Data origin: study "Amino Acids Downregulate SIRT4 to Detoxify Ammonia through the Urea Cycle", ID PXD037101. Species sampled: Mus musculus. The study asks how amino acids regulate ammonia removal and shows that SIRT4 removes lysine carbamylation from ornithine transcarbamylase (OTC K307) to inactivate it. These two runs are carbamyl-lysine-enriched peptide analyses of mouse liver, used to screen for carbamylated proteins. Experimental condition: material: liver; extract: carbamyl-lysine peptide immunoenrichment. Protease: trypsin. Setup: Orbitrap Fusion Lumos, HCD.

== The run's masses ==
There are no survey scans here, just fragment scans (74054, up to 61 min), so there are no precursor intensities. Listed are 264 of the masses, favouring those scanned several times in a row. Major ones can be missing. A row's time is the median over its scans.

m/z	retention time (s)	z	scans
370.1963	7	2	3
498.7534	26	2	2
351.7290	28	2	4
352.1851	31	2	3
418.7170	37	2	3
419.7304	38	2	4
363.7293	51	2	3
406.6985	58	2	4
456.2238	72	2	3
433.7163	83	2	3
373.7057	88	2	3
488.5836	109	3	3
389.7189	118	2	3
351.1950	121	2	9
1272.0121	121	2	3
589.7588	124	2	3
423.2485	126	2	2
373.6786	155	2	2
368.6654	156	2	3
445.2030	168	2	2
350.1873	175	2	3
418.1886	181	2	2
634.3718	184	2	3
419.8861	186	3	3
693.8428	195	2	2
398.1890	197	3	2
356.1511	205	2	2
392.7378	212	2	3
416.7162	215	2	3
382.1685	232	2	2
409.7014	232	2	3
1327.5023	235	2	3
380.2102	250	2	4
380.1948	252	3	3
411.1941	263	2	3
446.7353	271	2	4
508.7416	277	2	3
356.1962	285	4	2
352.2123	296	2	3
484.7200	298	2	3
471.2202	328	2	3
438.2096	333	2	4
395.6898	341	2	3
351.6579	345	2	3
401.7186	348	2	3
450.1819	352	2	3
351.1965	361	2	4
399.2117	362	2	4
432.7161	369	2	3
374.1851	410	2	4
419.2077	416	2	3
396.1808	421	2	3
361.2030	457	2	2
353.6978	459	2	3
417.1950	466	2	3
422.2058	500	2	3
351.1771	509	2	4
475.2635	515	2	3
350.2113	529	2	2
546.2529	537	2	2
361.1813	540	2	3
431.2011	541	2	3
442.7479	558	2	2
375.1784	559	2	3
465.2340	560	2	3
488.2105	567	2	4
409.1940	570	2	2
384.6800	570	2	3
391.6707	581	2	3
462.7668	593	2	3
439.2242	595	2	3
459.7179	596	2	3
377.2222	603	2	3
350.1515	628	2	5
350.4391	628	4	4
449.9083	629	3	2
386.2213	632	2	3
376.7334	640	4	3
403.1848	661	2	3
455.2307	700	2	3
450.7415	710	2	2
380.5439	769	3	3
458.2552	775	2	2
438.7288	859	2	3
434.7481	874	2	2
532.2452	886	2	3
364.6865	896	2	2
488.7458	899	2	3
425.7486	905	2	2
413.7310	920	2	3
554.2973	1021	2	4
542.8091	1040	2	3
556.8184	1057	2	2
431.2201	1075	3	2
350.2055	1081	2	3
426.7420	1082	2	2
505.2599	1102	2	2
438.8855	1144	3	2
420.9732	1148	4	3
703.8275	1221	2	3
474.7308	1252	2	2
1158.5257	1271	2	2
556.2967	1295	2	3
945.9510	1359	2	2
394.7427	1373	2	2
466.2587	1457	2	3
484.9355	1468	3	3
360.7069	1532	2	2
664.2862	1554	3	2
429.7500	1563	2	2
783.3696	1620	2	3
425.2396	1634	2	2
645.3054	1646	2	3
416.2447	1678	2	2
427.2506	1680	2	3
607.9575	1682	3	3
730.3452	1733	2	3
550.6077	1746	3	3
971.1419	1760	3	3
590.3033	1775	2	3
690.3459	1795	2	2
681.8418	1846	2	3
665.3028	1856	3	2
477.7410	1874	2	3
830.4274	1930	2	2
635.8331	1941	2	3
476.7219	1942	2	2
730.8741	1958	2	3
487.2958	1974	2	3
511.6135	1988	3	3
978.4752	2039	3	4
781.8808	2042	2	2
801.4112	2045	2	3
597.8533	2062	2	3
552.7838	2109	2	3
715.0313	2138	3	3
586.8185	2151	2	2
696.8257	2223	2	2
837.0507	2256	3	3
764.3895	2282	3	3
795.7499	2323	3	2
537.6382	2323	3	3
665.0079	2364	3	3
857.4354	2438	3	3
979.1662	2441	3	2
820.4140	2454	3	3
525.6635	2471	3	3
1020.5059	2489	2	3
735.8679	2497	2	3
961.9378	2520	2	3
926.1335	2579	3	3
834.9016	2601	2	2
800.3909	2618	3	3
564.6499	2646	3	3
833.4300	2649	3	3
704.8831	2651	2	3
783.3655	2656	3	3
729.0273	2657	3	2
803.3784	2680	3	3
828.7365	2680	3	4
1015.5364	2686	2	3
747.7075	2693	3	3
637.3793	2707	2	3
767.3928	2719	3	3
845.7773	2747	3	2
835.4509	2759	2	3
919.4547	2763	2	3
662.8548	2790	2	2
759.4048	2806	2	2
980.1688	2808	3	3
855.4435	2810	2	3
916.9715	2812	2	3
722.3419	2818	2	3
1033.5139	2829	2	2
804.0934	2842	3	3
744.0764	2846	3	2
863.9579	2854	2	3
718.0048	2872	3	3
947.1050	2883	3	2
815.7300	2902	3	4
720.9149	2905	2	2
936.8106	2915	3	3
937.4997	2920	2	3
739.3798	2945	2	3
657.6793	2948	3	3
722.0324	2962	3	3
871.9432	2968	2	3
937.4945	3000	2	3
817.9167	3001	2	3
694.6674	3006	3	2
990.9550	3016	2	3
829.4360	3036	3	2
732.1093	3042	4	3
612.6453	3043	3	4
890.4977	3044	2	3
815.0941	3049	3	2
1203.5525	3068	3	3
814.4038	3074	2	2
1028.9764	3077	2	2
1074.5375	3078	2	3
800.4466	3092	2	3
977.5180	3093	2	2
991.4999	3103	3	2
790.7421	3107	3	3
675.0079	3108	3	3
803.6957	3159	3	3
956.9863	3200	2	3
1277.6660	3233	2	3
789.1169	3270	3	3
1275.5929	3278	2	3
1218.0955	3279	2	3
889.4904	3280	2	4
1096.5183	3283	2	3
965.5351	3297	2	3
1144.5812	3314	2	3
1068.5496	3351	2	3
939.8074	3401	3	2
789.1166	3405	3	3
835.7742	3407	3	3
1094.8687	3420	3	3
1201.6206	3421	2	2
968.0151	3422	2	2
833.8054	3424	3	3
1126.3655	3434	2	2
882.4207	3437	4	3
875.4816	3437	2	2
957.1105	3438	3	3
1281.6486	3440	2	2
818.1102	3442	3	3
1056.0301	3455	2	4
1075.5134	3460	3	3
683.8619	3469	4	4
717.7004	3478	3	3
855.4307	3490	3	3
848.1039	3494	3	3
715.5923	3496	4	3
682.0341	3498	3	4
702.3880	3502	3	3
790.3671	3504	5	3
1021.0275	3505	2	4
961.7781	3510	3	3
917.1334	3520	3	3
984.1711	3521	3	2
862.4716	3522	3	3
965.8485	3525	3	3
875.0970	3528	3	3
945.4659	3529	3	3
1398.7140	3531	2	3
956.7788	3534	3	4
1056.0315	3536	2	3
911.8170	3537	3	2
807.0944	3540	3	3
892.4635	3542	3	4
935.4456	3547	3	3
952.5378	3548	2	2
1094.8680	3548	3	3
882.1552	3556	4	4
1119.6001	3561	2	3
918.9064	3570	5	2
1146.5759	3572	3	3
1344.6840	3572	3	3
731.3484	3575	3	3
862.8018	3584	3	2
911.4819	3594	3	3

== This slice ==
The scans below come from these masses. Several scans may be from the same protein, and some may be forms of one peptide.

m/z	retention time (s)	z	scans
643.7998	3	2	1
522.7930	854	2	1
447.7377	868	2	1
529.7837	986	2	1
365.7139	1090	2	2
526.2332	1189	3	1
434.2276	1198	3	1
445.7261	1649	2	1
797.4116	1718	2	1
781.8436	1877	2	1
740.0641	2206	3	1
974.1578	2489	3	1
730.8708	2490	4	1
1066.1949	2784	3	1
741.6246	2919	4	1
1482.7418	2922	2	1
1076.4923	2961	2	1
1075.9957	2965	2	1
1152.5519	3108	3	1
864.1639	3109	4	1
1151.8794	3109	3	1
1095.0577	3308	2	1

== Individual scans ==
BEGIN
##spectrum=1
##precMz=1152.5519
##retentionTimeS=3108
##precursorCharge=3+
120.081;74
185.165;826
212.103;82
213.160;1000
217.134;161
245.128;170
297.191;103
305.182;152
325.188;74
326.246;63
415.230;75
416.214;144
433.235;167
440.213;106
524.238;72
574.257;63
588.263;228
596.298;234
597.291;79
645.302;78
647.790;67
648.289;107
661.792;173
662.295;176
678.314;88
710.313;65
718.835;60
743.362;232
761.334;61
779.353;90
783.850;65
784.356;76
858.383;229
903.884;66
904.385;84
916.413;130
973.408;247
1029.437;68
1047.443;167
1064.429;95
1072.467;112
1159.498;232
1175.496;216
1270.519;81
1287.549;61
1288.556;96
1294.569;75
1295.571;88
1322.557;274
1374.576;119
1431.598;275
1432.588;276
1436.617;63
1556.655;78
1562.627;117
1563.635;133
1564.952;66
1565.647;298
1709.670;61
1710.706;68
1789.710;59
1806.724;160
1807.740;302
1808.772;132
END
First choice: LVLPGGIDTHTHMQFPFMGSQ[+0.9840]SVDDFYQGTK as its M+1 isotope [more likely than not]; or LVLPGGIDTHTHMQFPFMGSQSVDDFYQGTK as its M+2 isotope [less likely]
Source protein: Dihydropyrimidinase (Dpys, Q9EQF5)
Assignments (top candidate): 213.160 is b2, 185.165 is a2, 1807.740 is y16, 1432.588 is y13, 973.408 is y8, 596.298 is y5, 743.362 is y6, 1159.498 is y10, 858.383 is y7, 433.235 is y4, 305.182 is y3, 416.214 is y4-NH3, 1563.635 is y14, 1072.467 is y9, 1288.556 is y11, 904.385 is y16^2, 1270.519 is y11-H2O, 1556.655 is y28-NH3^2, 415.230 is y4-H2O, 120.081 is F immonium, 1710.706 is y15, 326.246 is b3

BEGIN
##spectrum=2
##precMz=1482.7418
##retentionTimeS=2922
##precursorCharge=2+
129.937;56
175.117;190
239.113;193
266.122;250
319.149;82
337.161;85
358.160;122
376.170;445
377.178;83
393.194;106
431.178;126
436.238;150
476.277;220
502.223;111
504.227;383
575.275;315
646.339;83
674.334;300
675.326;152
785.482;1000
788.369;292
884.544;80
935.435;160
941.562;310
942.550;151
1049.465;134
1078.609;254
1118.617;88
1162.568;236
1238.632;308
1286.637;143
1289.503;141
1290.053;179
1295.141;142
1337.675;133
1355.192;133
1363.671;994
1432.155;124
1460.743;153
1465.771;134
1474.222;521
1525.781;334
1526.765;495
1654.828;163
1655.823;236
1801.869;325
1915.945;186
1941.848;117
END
First choice: THHQAVNFNIFEGMVC[+57.0215]HGVPLVTISR as its M+1 isotope [almost certain]
Source protein: Dihydropyrimidinase (Dpys, Q9EQF5)
Assignments: 785.482 is y7, 376.170 is b3, 504.227 is b4, 1525.781 is y14, 1801.869 is y16, 575.275 is b5, 941.562 is y9, 674.334 is b6, 788.369 is b7, 1078.609 is y10, 266.122 is internal HQ, 1162.568 is b10, 1655.823 is y15 isotope, 476.277 is y4, 239.113 is b2, 175.117 is y1, 1654.828 is y15, 935.435 is b8, 1295.141 is b23^2, 1049.465 is b9, 358.160 is b3-H2O, 337.161 is internal HQA, 646.339 is a6, 884.544 is y8

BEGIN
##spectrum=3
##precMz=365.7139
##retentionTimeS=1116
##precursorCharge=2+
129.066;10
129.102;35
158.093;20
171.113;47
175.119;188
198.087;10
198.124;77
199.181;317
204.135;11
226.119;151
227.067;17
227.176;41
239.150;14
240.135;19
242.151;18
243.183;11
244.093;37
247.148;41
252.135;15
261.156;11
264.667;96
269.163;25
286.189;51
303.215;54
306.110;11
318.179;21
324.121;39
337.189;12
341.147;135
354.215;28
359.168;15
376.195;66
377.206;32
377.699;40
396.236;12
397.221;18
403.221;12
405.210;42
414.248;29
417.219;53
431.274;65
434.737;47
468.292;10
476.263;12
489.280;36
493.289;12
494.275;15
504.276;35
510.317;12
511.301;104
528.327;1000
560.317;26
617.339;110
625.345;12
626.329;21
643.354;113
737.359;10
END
First choice: LGALGGSR [highly likely]
Source protein: Regulator of microtubule dynamics protein 3 (Rmdn3, Q3UJU9)
Assignments: 175.119 is y1, 617.339 is y7, 376.195 is y4, 171.113 is b2, 489.280 is y5, 560.317 is y6, 158.093 is y1-NH3, 242.151 is b3, 359.168 is y4-NH3

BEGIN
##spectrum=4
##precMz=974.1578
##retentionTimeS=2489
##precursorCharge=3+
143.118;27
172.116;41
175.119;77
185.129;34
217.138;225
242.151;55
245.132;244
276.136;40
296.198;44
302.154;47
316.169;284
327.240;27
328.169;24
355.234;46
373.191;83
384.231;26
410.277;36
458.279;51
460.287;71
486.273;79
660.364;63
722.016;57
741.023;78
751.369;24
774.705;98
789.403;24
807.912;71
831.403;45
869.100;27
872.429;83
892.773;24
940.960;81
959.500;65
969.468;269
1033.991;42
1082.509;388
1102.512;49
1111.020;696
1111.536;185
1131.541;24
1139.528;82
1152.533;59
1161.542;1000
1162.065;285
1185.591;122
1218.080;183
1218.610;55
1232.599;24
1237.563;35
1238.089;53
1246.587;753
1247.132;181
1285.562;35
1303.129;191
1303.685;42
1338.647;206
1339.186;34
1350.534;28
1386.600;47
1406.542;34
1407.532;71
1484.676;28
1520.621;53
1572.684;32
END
First choice: MLALGITGPEGHELC[+57.0215]RPEAVEAEATLR [almost certain]
Source protein: Dihydropyrimidinase (Dpys, Q9EQF5)
Assignments: 1161.542 is y21^2, 1246.587 is y23^2, 1111.020 is y20^2, 1082.509 is y19^2, 316.169 is b3, 969.468 is y17^2, 245.132 is b2, 217.138 is a2, 1338.647 is y25^2, 1303.129 is y24^2, 1218.080 is y22^2, 1185.591 is y11, 872.429 is y15^2, 940.960 is y16^2, 486.273 is b5, 175.119 is y1, 460.287 is y4, 807.912 is y14^2, 959.500 is y9, 660.364 is y6, 1152.533 is y21-H2O^2, 1238.089 is y23-NH3^2, 458.279 is a5, 1102.512 is y20-NH3^2, 1033.991 is y18^2, 185.129 is internal LA, 1484.676 is y13-NH3, 869.100 is y24^3, 892.773 is y25^3, 751.369 is y13^2, 789.403 is y7

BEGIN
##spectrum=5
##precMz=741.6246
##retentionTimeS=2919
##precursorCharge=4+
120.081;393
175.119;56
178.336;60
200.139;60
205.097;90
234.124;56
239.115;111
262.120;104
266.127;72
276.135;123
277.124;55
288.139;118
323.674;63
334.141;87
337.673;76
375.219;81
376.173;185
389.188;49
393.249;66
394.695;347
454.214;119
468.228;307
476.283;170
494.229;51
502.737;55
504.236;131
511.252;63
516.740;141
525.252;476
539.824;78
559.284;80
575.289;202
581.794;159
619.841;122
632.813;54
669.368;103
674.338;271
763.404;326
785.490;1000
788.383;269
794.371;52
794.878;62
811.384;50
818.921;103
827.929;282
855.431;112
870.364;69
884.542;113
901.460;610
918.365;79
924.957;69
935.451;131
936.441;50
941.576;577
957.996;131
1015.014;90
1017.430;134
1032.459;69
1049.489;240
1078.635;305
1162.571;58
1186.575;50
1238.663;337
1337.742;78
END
First choice: THHQAVNFNIFEGMVC[+57.0215]HGVPLVTISR [almost certain]
Source protein: Dihydropyrimidinase (Dpys, Q9EQF5)
Assignments: 785.490 is y7, 901.460 is y16^2, 941.576 is y9, 525.252 is b9^2, 120.081 is F immonium, 394.695 is b7^2, 1238.663 is y11, 763.404 is y14^2, 468.228 is b8^2, 1078.635 is y10, 827.929 is y15^2, 674.338 is b6, 788.383 is b7, 1049.489 is b9, 376.173 is b3, 476.283 is y4, 581.794 is b10^2, 516.740 is b9-NH3^2, 957.996 is y17^2, 935.451 is b8, 504.236 is b4, 619.841 is y11^2, 288.139 is b5^2, 239.115 is b2, 262.120 is internal NF, 669.368 is y12^2, 818.921 is y15-H2O^2, 1015.014 is y18^2, 334.141 is internal FEG, 539.824 is y10^2, 1337.742 is y12, 337.673 is b6^2, 266.127 is internal HQ, 1032.459 is b9-NH3, 393.249 is y7^2, 1162.571 is b10, 175.119 is y1, 234.124 is internal NF-CO, 1186.575 is b21-NH3^2

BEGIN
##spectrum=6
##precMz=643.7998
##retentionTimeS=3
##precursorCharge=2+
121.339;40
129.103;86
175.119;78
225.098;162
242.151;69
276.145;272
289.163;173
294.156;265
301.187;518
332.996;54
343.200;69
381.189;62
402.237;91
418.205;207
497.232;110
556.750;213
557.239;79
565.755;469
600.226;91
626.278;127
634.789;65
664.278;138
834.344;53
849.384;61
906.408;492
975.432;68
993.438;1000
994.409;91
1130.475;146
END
First choice: GVHSGK[+57.0215]MDENR [more likely than not]
Source protein: Dihydropyrimidinase (Dpys, Q9EQF5), if the peptide is right
Assignments: 993.438 is y8, 906.408 is y7, 565.755 is y9^2, 276.145 is b3-H2O, 294.156 is b3, 556.750 is b10^2, 418.205 is y3, 289.163 is y2, 225.098 is internal HS, 664.278 is y5, 497.232 is y8^2, 129.103 is a2, 557.239 is y9-NH3^2, 175.119 is y1, 975.432 is y8-H2O, 634.789 is prec-H2O^2, 381.189 is b4, 849.384 is y6

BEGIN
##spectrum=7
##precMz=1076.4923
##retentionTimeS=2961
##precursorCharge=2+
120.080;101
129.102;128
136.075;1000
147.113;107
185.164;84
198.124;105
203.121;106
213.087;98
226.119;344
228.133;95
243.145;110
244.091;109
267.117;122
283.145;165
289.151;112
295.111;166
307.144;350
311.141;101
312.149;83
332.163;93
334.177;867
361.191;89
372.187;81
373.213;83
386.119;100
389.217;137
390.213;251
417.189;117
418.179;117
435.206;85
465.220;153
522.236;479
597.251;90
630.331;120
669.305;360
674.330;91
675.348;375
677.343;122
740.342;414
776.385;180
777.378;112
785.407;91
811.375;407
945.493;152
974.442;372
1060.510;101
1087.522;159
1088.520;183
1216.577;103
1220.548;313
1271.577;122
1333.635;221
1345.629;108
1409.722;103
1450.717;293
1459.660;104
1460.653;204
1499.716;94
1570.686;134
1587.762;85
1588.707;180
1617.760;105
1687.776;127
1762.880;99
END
First choice: GLYMVQDEQ[+0.9840]LYAAFSQC[+57.0215]K [highly likely]
Source protein: Dihydropyrimidinase (Dpys, Q9EQF5)
Assignments: 136.075 is Y immonium, 334.177 is b3, 522.236 is y4, 740.342 is y6, 811.375 is y7, 974.442 is y8, 669.305 is y5, 307.144 is y2, 1460.653 is y12, 1088.520 is y9 isotope, 1588.707 is y13, 295.111 is internal YM, 1087.522 is y9, 465.220 is b4, 1570.686 is y13-H2O, 129.102 is y1-H2O, 1687.776 is y14, 267.117 is internal YM-CO, 417.189 is y3-H2O, 418.179 is y3-NH3, 244.091 is internal QD, 1345.629 is y11, 147.113 is y1, 1216.577 is y10, 120.080 is F immonium, 228.133 is internal VQ, 674.330 is b6-H2O, 435.206 is y3

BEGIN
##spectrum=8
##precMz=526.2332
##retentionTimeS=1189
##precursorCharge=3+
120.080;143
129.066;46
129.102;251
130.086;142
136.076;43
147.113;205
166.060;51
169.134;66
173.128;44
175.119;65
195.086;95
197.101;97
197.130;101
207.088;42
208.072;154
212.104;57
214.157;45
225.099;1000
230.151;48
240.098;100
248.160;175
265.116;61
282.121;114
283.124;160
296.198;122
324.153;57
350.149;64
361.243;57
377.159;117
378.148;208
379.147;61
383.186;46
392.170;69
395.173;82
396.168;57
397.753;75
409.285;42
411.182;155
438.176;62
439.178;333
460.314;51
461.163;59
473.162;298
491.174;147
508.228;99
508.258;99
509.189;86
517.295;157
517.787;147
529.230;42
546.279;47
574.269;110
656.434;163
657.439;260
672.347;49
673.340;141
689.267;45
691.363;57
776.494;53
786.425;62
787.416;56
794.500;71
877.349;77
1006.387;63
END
First choice: QIESIETSC[+57.0215]HGC[+57.0215]R [highly likely]
Source protein: E3 ubiquitin-protein ligase RNF114 (Rnf114, Q9ET26)
Assignments: 439.178 is y7^2, 877.349 is y7, 392.170 is y3, 175.119 is y1, 1006.387 is y8, 265.116 is y4^2, 214.157 is a2, 689.267 is y5, 529.230 is y4

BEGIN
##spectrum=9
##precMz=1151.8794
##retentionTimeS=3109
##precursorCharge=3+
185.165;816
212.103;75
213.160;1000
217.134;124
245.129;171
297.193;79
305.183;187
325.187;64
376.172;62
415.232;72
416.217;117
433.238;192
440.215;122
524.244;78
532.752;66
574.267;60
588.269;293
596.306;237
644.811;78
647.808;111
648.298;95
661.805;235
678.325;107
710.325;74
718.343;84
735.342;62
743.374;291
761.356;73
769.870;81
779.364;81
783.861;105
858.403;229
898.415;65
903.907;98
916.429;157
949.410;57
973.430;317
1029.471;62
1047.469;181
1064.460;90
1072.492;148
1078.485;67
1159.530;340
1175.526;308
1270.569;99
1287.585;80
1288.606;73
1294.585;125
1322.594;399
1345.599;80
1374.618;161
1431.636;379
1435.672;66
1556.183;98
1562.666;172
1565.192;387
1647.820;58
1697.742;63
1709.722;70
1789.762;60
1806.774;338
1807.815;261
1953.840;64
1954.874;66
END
First choice: LVLPGGIDTHTHMQFPFMGSQSVDDFYQGTK [almost certain]
Source protein: Dihydropyrimidinase (Dpys, Q9EQF5)
Assignments: 213.160 is b2, 185.165 is a2, 1431.636 is y13, 1159.530 is y10, 1806.774 is y16, 973.430 is y8, 1175.526 is y20^2, 743.374 is y6, 596.306 is y5, 858.403 is y7, 433.238 is y4, 305.183 is y3, 1562.666 is y14, 245.129 is internal FP, 1374.618 is y12, 1072.492 is y9, 1294.585 is y22^2, 217.134 is internal FP-CO, 440.215 is internal PGGID, 416.217 is y4-NH3, 1270.569 is y11-NH3, 903.907 is y16^2, 1556.183 is y28-NH3^2, 1287.585 is y11, 212.103 is internal PGG, 415.232 is y4-H2O, 1709.722 is y15, 325.187 is internal LPGG, 1953.840 is y17, 376.172 is internal HTH, 1789.762 is y16-NH3, 1647.820 is b15

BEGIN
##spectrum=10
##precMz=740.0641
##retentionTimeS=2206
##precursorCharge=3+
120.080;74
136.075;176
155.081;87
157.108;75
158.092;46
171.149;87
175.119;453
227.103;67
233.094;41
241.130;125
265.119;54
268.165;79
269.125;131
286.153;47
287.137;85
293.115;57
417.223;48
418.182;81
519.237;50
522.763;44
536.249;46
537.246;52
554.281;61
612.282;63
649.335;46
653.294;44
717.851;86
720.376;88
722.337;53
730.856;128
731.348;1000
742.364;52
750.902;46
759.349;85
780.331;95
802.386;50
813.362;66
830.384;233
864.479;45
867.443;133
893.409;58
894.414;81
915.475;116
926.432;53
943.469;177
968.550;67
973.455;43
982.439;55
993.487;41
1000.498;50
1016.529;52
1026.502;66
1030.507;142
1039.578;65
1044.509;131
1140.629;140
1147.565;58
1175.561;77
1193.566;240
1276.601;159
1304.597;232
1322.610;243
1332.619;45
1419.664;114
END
First choice: VVYEAGVFNVTAGHGK[+57.0215]FIPR [less likely]
Source protein: Dihydropyrimidinase (Dpys, Q9EQF5), if the peptide is right
Assignments: 175.119 is y1, 136.075 is Y immonium, 1140.629 is y10, 171.149 is a2, 157.108 is y1-H2O, 120.080 is F immonium, 968.550 is y8, 1039.578 is y9, 742.364 is b15-H2O^2, 750.902 is y13^2, 158.092 is y1-NH3, 864.479 is y16^2

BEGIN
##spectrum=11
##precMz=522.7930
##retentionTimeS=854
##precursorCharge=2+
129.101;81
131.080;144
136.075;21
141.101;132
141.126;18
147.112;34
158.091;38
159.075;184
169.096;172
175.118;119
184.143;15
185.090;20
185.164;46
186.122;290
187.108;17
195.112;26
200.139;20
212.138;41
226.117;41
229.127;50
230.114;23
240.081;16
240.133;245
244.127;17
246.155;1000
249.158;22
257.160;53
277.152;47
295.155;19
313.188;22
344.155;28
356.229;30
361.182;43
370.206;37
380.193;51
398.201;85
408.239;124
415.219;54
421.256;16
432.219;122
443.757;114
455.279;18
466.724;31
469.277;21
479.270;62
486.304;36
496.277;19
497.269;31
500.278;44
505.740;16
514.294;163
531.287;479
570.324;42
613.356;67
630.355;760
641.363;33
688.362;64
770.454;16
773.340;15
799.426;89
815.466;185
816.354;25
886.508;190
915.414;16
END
First choice: SAAK[+57.0215]VVADAR [highly likely]
Source protein: Dihydropyrimidinase (Dpys, Q9EQF5)
Assignments: 246.155 is y2, 630.355 is y6, 531.287 is y5, 886.508 is y8, 815.466 is y7, 159.075 is b2, 514.294 is b5, 131.080 is a2, 408.239 is y7^2, 432.219 is y4, 175.118 is y1, 443.757 is y8^2, 799.426 is b8, 398.201 is b4-NH3, 613.356 is b6, 479.270 is y9^2, 257.160 is internal AK[+57.0215], 229.127 is y2-NH3, 361.182 is y3, 158.091 is y1-NH3, 486.304 is a5, 497.269 is b5-NH3, 356.229 is internal AK[+57.0215]V, 344.155 is y3-NH3, 230.114 is b3

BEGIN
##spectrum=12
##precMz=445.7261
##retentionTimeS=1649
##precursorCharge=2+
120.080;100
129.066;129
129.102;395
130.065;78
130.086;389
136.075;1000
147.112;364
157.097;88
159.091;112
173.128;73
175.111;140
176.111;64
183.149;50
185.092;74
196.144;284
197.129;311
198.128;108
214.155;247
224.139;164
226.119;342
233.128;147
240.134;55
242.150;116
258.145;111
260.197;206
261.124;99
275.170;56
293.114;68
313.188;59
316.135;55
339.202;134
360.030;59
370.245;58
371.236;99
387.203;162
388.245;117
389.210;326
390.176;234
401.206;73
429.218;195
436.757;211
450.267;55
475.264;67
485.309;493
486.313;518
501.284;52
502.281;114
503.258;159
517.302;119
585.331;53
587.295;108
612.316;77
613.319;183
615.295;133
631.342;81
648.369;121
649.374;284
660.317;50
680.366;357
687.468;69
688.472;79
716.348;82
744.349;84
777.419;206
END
First choice: none found

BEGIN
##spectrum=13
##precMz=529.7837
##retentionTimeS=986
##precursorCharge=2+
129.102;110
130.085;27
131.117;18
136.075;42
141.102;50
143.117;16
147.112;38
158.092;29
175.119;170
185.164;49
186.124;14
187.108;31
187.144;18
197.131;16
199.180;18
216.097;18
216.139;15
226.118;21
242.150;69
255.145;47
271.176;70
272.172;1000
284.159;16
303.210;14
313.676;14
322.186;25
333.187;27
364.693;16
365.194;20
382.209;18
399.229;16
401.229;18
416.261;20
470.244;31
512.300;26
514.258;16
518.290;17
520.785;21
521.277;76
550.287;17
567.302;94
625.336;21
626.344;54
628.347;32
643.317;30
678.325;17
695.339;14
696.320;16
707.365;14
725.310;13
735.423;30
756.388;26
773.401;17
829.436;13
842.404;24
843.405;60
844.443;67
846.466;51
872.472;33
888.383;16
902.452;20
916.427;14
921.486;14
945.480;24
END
First choice: REVEELQR [highly likely]
Source protein: Regulator of microtubule dynamics protein 3 (Rmdn3, Q3UJU9)
Assignments: 175.119 is y1, 521.277 is prec-NH3^2, 643.317 is b5, 158.092 is y1-NH3, 756.388 is b6, 520.785 is prec-H2O^2, 902.452 is y7, 416.261 is y3, 773.401 is y6, 399.229 is y3-NH3, 514.258 is b4

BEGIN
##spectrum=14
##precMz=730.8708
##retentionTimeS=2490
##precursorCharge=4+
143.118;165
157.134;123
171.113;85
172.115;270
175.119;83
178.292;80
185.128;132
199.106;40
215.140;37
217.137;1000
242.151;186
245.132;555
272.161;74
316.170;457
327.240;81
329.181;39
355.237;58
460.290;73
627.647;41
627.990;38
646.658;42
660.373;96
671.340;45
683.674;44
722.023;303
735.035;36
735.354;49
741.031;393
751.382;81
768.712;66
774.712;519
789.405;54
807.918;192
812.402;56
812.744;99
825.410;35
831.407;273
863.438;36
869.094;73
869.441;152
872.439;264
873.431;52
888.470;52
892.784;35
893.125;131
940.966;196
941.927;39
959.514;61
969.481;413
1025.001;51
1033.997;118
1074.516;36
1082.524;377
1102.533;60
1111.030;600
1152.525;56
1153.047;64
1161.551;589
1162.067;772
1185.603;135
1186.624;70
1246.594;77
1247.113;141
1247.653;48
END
Same neutral mass as scan 4, in a different charge state and at about the same time. Recurring here: that scan's y17^2, y18^2, y19^2, y20^2, y21^2, y23^2, y24^3 and y25^3.
First choice: MLALGITGPEGHELC[+57.0215]RPEAVEAEATLR [almost certain]
Source protein: Dihydropyrimidinase (Dpys, Q9EQF5)
Assignments: 217.137 is a2, 1111.030 is y20^2, 1161.551 is y21^2, 245.132 is b2, 774.712 is y21^3, 316.170 is b3, 969.481 is y17^2, 741.031 is y20^3, 1082.524 is y19^2, 722.023 is y19^3, 831.407 is y23^3, 872.439 is y15^2, 940.966 is y16^2, 807.918 is y14^2, 242.151 is internal ALG, 143.118 is internal LG-CO, 1185.603 is y11, 185.128 is internal LA, 157.134 is internal LA-CO, 1033.997 is y18^2, 660.373 is y6, 171.113 is internal LG, 175.119 is y1, 751.382 is y13^2, 1246.594 is y23^2, 272.161 is internal GIT, 460.290 is y4, 869.094 is y24^3, 1153.047 is y21-NH3^2, 959.514 is y9, 1102.533 is y20-NH3^2, 812.402 is y22^3, 789.405 is y7, 888.470 is y8, 1025.001 is y18-H2O^2, 646.658 is y17^3, 627.647 is y16^3, 329.181 is internal GITG, 215.140 is internal IT, 863.438 is y15-H2O^2, 892.784 is y25^3

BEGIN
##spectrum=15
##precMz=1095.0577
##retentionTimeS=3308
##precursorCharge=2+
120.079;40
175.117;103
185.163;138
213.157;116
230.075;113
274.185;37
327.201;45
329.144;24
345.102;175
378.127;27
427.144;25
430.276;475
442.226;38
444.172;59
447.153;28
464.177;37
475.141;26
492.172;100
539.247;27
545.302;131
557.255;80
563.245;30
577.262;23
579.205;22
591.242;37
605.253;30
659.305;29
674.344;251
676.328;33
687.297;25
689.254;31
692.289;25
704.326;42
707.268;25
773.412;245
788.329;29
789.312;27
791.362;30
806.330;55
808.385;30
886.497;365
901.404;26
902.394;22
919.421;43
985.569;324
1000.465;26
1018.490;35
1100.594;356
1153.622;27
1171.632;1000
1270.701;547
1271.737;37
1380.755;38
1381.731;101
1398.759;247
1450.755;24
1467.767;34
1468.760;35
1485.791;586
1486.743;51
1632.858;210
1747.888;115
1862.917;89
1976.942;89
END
First choice: IVNDDFSQVADVLVEDGVVR [almost certain]
Source protein: Dihydropyrimidinase (Dpys, Q9EQF5)
Assignments: 1171.632 is y11, 1485.791 is y14, 1270.701 is y12, 430.276 is y4, 886.497 is y8, 1100.594 is y10, 985.569 is y9, 674.344 is y6, 1398.759 is y13, 773.412 is y7, 1632.858 is y15, 345.102 is internal NDD, 185.163 is a2, 545.302 is y5, 213.157 is b2, 1747.888 is y16, 230.075 is internal ND, 175.117 is y1, 1381.731 is y13-NH3, 492.172 is internal NDDF, 1976.942 is y18, 1862.917 is y17, 557.255 is b5, 444.172 is internal VNDD, 327.201 is b3, 919.421 is b8, 704.326 is b6, 120.079 is F immonium, 442.226 is b4, 1380.755 is y13-H2O, 274.185 is y2, 1468.760 is y14-NH3, 1018.490 is b9, 1467.767 is y14-H2O, 676.328 is a6, 791.362 is b7, 539.247 is b5-H2O, 1153.622 is y11-H2O, 378.127 is internal DDF, 1000.465 is b9-H2O, 901.404 is b8-H2O, 687.297 is b6-NH3, 329.144 is internal VND, 902.394 is b8-NH3

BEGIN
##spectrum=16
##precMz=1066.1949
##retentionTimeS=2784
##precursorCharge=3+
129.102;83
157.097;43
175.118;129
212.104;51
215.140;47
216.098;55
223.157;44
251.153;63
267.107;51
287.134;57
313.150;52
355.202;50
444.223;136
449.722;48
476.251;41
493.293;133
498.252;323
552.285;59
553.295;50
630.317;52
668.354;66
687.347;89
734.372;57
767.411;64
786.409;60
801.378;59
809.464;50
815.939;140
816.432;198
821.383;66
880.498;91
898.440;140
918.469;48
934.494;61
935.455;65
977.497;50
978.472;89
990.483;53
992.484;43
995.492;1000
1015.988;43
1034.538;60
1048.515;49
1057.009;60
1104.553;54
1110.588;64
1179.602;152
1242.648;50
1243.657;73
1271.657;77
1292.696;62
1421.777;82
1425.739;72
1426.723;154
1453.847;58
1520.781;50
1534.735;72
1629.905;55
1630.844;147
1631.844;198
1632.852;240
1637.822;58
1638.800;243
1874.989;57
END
First choice: GVLSQAMVMC[+57.0215]ASSPEKVEILAPPNGSVPGDR [highly likely]
Source protein: Aminoacyl tRNA synthase complex-interacting multifunctional protein 1 (Aimp1, P31230)
Assignments: 995.492 is y10, 498.252 is y10^2, 1632.852 is y16-NH3 isotope, 1631.844 is y16-NH3, 816.432 is y16-NH3^2, 1179.602 is y12, 815.939 is y16-H2O^2, 898.440 is y9, 444.223 is y4, 175.118 is y1, 978.472 is y10-NH3, 687.347 is b7, 129.102 is a2, 1425.739 is b28^2, 1292.696 is y13, 786.409 is b8, 1057.009 is b20-H2O^2, 801.378 is y8, 1874.989 is y18, 287.134 is internal SQA, 216.098 is internal SQ, 630.317 is y6, 212.104 is internal PN, 977.497 is y10-H2O, 1520.781 is y15, 1048.515 is y11-H2O, 449.722 is y9^2, 157.097 is b2

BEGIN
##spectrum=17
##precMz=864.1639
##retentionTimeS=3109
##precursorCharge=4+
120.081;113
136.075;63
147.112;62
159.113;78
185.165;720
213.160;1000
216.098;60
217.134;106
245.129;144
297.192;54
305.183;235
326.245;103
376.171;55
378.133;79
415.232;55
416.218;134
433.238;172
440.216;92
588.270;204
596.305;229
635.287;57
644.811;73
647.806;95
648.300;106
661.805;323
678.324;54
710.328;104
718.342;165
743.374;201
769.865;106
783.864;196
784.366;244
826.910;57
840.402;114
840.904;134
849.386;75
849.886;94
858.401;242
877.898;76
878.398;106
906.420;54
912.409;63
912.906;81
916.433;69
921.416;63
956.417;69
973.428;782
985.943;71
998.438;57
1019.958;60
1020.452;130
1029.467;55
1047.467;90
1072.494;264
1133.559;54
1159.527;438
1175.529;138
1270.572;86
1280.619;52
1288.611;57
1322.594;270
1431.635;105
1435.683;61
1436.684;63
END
The same neutral mass as scan 9, in a different charge state and at about the same time. Recurring here: that scan's y5, y6, y7, y8, y9, y10, y13 and y20^2.
First choice: LVLPGGIDTHTHMQFPFMGSQSVDDFYQGTK [highly likely]
Source protein: Dihydropyrimidinase (Dpys, Q9EQF5)
Assignments: 213.160 is b2, 973.428 is y8, 185.165 is a2, 1159.527 is y10, 1072.494 is y9, 858.401 is y7, 305.183 is y3, 596.305 is y5, 743.374 is y6, 433.238 is y4, 245.129 is internal FP, 1175.529 is y20^2, 416.218 is y4-NH3, 120.081 is F immonium, 217.134 is internal FP-CO, 1431.635 is y13, 326.245 is b3, 440.216 is internal PGGID, 1270.572 is y11-NH3, 378.133 is internal DDF, 136.075 is Y immonium, 147.112 is y1, 216.098 is internal SQ, 635.287 is y11-H2O^2, 376.171 is internal HTH, 415.232 is y4-H2O

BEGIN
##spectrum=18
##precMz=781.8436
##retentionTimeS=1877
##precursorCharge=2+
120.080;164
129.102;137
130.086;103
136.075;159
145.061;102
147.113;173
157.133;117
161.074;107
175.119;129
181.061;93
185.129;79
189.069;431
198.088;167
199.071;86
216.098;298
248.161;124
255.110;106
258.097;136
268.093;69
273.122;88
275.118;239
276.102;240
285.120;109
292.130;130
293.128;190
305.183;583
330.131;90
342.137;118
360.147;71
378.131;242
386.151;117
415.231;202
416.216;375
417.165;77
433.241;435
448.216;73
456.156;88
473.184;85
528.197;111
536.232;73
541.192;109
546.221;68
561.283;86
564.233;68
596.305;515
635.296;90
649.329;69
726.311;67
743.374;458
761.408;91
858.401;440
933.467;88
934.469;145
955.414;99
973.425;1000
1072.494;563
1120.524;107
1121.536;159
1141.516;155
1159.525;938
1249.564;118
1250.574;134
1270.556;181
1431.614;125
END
Relative to scan 9, this peptide measures about 1890.94 Da lighter. Shared peaks include scan 9's y3, y4, y5, y6, y7, y8, y9 and y10.
First choice: MGSQSVDDFYQGTK [almost certain]
Source protein: Dihydropyrimidinase (Dpys, Q9EQF5)
Assignments: 973.425 is y8, 1159.525 is y10, 305.183 is y3, 1072.494 is y9, 596.305 is y5, 743.374 is y6, 858.401 is y7, 433.241 is y4, 189.069 is b2, 416.216 is y4-NH3, 216.098 is internal SQ, 378.131 is internal DDF, 276.102 is b3, 415.231 is y4-H2O, 1270.556 is y11-NH3, 147.113 is y1, 198.088 is internal SQ-H2O, 120.080 is F immonium, 136.075 is Y immonium, 1141.516 is y10-H2O, 129.102 is y1-H2O, 292.130 is internal YQ, 248.161 is y2, 386.151 is b4-H2O, 541.192 is internal DDFY, 161.074 is a2, 255.110 is internal GSQ-H2O, 130.086 is y1-NH3, 145.061 is internal GS, 955.414 is y8-H2O, 330.131 is internal VDD, 635.296 is y11-H2O^2, 273.122 is internal GSQ, 473.184 is b5-H2O, 417.165 is internal SVDD

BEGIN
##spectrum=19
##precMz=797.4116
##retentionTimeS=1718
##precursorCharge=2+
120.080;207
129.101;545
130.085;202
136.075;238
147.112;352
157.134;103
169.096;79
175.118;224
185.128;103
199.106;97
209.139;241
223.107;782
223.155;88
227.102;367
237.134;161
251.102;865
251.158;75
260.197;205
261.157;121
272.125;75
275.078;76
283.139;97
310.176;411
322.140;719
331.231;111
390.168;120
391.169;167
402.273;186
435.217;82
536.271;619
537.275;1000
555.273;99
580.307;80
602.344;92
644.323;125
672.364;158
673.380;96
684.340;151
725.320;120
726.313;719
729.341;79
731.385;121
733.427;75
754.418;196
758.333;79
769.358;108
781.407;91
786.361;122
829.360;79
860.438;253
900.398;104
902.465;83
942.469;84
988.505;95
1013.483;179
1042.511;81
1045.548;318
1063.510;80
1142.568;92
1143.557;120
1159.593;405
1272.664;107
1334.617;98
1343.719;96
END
First choice: SYALNGKEEAEAALK [almost certain]
Source protein: Regulator of microtubule dynamics protein 3 (Rmdn3, Q3UJU9)
Assignments: 251.102 is b2, 223.107 is a2, 322.140 is b3, 129.101 is y1-H2O, 1159.593 is y11, 147.112 is y1, 1045.548 is y10, 860.438 is y8, 136.075 is Y immonium, 260.197 is y2, 130.085 is y1-NH3, 402.273 is y4, 672.364 is y13^2, 731.385 is y7, 331.231 is y3, 1272.664 is y12, 157.134 is internal AL-CO, 185.128 is internal AL, 1334.617 is b13, 1343.719 is y13, 1142.568 is y11-NH3, 602.344 is y6, 435.217 is b4, 1063.510 is b10, 580.307 is y11^2, 272.125 is internal AEA

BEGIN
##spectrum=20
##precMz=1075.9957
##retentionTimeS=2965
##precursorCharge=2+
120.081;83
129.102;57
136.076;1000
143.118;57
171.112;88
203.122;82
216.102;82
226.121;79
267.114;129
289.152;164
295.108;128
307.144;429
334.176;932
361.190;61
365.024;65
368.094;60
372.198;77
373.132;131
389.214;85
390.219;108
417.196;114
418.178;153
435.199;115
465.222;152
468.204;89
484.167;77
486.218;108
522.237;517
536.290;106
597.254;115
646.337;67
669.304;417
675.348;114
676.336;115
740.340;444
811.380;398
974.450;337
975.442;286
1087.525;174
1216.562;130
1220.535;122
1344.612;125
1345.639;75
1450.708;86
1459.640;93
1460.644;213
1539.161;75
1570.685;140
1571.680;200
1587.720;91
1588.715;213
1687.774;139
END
Compared with scan 7, this peptide measures about 0.99 Da lighter. Shared peaks include that scan's y2, y3, y4, y5, y6, y7, y8 and y9. Moved by the same mass: that scan's y11 to 1344.612, y12 to 1459.640, y13 to 1587.720.
First choice: GLYMVQDEQLYAAFSQC[+57.0215]K [almost certain]
Source protein: Dihydropyrimidinase (Dpys, Q9EQF5)
Assignments: 136.076 is Y immonium, 334.176 is b3, 522.237 is y4, 740.340 is y6, 307.144 is y2, 669.304 is y5, 811.380 is y7, 974.450 is y8, 1571.680 is y13-NH3 isotope, 1087.525 is y9, 418.178 is y3-NH3, 465.222 is b4, 1570.685 is y13-NH3, 1344.612 is y11, 435.199 is y3, 486.218 is internal DEQL, 1459.640 is y12, 1587.720 is y13, 171.112 is b2, 120.081 is F immonium, 143.118 is a2, 129.102 is y1-H2O

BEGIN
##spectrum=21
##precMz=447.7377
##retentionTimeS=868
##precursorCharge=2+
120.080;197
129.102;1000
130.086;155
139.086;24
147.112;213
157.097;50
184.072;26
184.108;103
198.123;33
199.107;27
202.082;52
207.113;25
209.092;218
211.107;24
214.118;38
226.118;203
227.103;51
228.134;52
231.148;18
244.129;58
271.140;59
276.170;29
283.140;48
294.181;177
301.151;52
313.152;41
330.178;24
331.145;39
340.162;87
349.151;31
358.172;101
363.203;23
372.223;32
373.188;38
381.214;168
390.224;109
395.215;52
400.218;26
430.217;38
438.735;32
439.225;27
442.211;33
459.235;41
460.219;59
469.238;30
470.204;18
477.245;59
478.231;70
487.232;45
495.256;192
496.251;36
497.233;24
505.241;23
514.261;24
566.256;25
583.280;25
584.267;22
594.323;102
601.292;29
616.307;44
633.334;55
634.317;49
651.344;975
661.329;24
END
First choice: DKGVNSFK [almost certain]
Source protein: Dihydropyrimidinase (Dpys, Q9EQF5)
Assignments: 129.102 is y1-H2O, 651.344 is y6, 147.112 is y1, 226.118 is b2-H2O, 120.080 is F immonium, 495.256 is y4, 294.181 is y2, 381.214 is y3, 130.086 is y1-NH3, 390.224 is y7^2, 594.323 is y5, 358.172 is internal GVNS, 478.231 is y4-NH3, 271.140 is internal GVN, 477.245 is y4-H2O, 244.129 is b2, 633.334 is y6-H2O, 202.082 is internal NS, 301.151 is b3, 227.103 is b2-NH3, 157.097 is internal GV, 634.317 is y6-NH3, 283.140 is b3-H2O, 214.118 is internal VN, 496.251 is b5-H2O, 438.735 is prec-H2O^2, 372.223 is a4, 349.151 is internal NSF, 601.292 is b6, 276.170 is y2-H2O, 439.225 is prec-NH3^2, 400.218 is b4, 184.072 is internal NS-H2O, 583.280 is b6-H2O, 514.261 is b5, 497.233 is b5-NH3, 363.203 is y3-H2O, 584.267 is b6-NH3

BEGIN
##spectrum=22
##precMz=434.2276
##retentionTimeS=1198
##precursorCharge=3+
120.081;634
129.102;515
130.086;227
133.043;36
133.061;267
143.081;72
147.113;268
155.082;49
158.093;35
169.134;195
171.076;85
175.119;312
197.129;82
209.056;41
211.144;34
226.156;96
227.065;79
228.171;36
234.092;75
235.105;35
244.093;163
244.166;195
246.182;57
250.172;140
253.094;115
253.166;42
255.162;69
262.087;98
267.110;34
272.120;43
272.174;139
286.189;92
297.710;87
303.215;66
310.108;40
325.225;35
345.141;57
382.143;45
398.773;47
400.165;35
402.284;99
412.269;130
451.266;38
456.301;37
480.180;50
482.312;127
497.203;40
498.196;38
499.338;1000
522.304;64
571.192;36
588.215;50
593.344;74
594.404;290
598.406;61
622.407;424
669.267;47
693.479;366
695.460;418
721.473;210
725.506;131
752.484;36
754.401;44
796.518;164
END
First choice: DQTC[+57.0215]TPVPVKR [almost certain]
Source protein: Dihydropyrimidinase (Dpys, Q9EQF5)
Assignments: 499.338 is y4, 695.460 is y6, 175.119 is y1, 244.093 is b2, 250.172 is y4^2, 482.312 is y4-NH3, 402.284 is y3, 286.189 is y2-NH3, 227.065 is b2-NH3, 303.215 is y2, 598.406 is y5, 345.141 is b3, 588.215 is b5-H2O, 133.043 is C(cam) immonium, 325.225 is internal PVK, 158.093 is y1-NH3

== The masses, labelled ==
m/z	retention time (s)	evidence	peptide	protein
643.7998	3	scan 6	GVHSGK[+57.0215]MDENR (uncertain)	Dpys, if the peptide is right
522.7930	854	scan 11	SAAK[+57.0215]VVADAR	Dpys
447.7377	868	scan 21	DKGVNSFK	Dpys
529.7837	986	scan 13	REVEELQR	Rmdn3
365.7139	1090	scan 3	LGALGGSR	Rmdn3
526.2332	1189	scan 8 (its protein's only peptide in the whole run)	QIESIETSC[+57.0215]HGC[+57.0215]R	Rnf114 (rests on one peptide)
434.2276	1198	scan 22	DQTC[+57.0215]TPVPVKR	Dpys
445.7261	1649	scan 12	not assigned	-
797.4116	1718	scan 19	SYALNGKEEAEAALK	Rmdn3
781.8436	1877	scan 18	MGSQSVDDFYQGTK	Dpys
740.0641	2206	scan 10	VVYEAGVFNVTAGHGK[+57.0215]FIPR (only a guess)	Dpys, if the peptide is right
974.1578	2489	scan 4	MLALGITGPEGHELC[+57.0215]RPEAVEAEATLR	Dpys
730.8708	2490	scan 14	MLALGITGPEGHELC[+57.0215]RPEAVEAEATLR	Dpys
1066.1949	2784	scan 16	GVLSQAMVMC[+57.0215]ASSPEKVEILAPPNGSVPGDR	Aimp1
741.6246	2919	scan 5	THHQAVNFNIFEGMVC[+57.0215]HGVPLVTISR	Dpys
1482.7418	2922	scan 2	THHQAVNFNIFEGMVC[+57.0215]HGVPLVTISR as its M+1 isotope	Dpys
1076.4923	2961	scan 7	GLYMVQDEQ[+0.9840]LYAAFSQC[+57.0215]K	Dpys
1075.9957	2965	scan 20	GLYMVQDEQLYAAFSQC[+57.0215]K	Dpys
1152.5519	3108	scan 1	LVLPGGIDTHTHMQFPFMGSQ[+0.9840]SVDDFYQGTK as its M+1 isotope (uncertain)	Dpys
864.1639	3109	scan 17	LVLPGGIDTHTHMQFPFMGSQSVDDFYQGTK	Dpys
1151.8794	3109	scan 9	LVLPGGIDTHTHMQFPFMGSQSVDDFYQGTK	Dpys
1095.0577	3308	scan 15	IVNDDFSQVADVLVEDGVVR	Dpys

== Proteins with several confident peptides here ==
- Scans 1, 2, 4, 5, 7, 9, 11, 14, 15, 17, 18, 20, 21 and 22: 9 peptides of Dihydropyrimidinase (Dpys, Q9EQF5). These scans cover residues 14-33, 58-88, 152-159, 166-183, 206-232, 253-262, 418-443 and 480-490 of its 519 residues. Scans 6 and 10 may belong here too.
- Scans 3, 13 and 19: 3 peptides of Regulator of microtubule dynamics protein 3 (Rmdn3, Q3UJU9). These scans cover residues 4-11, 106-113 and 300-314 of its 470 residues.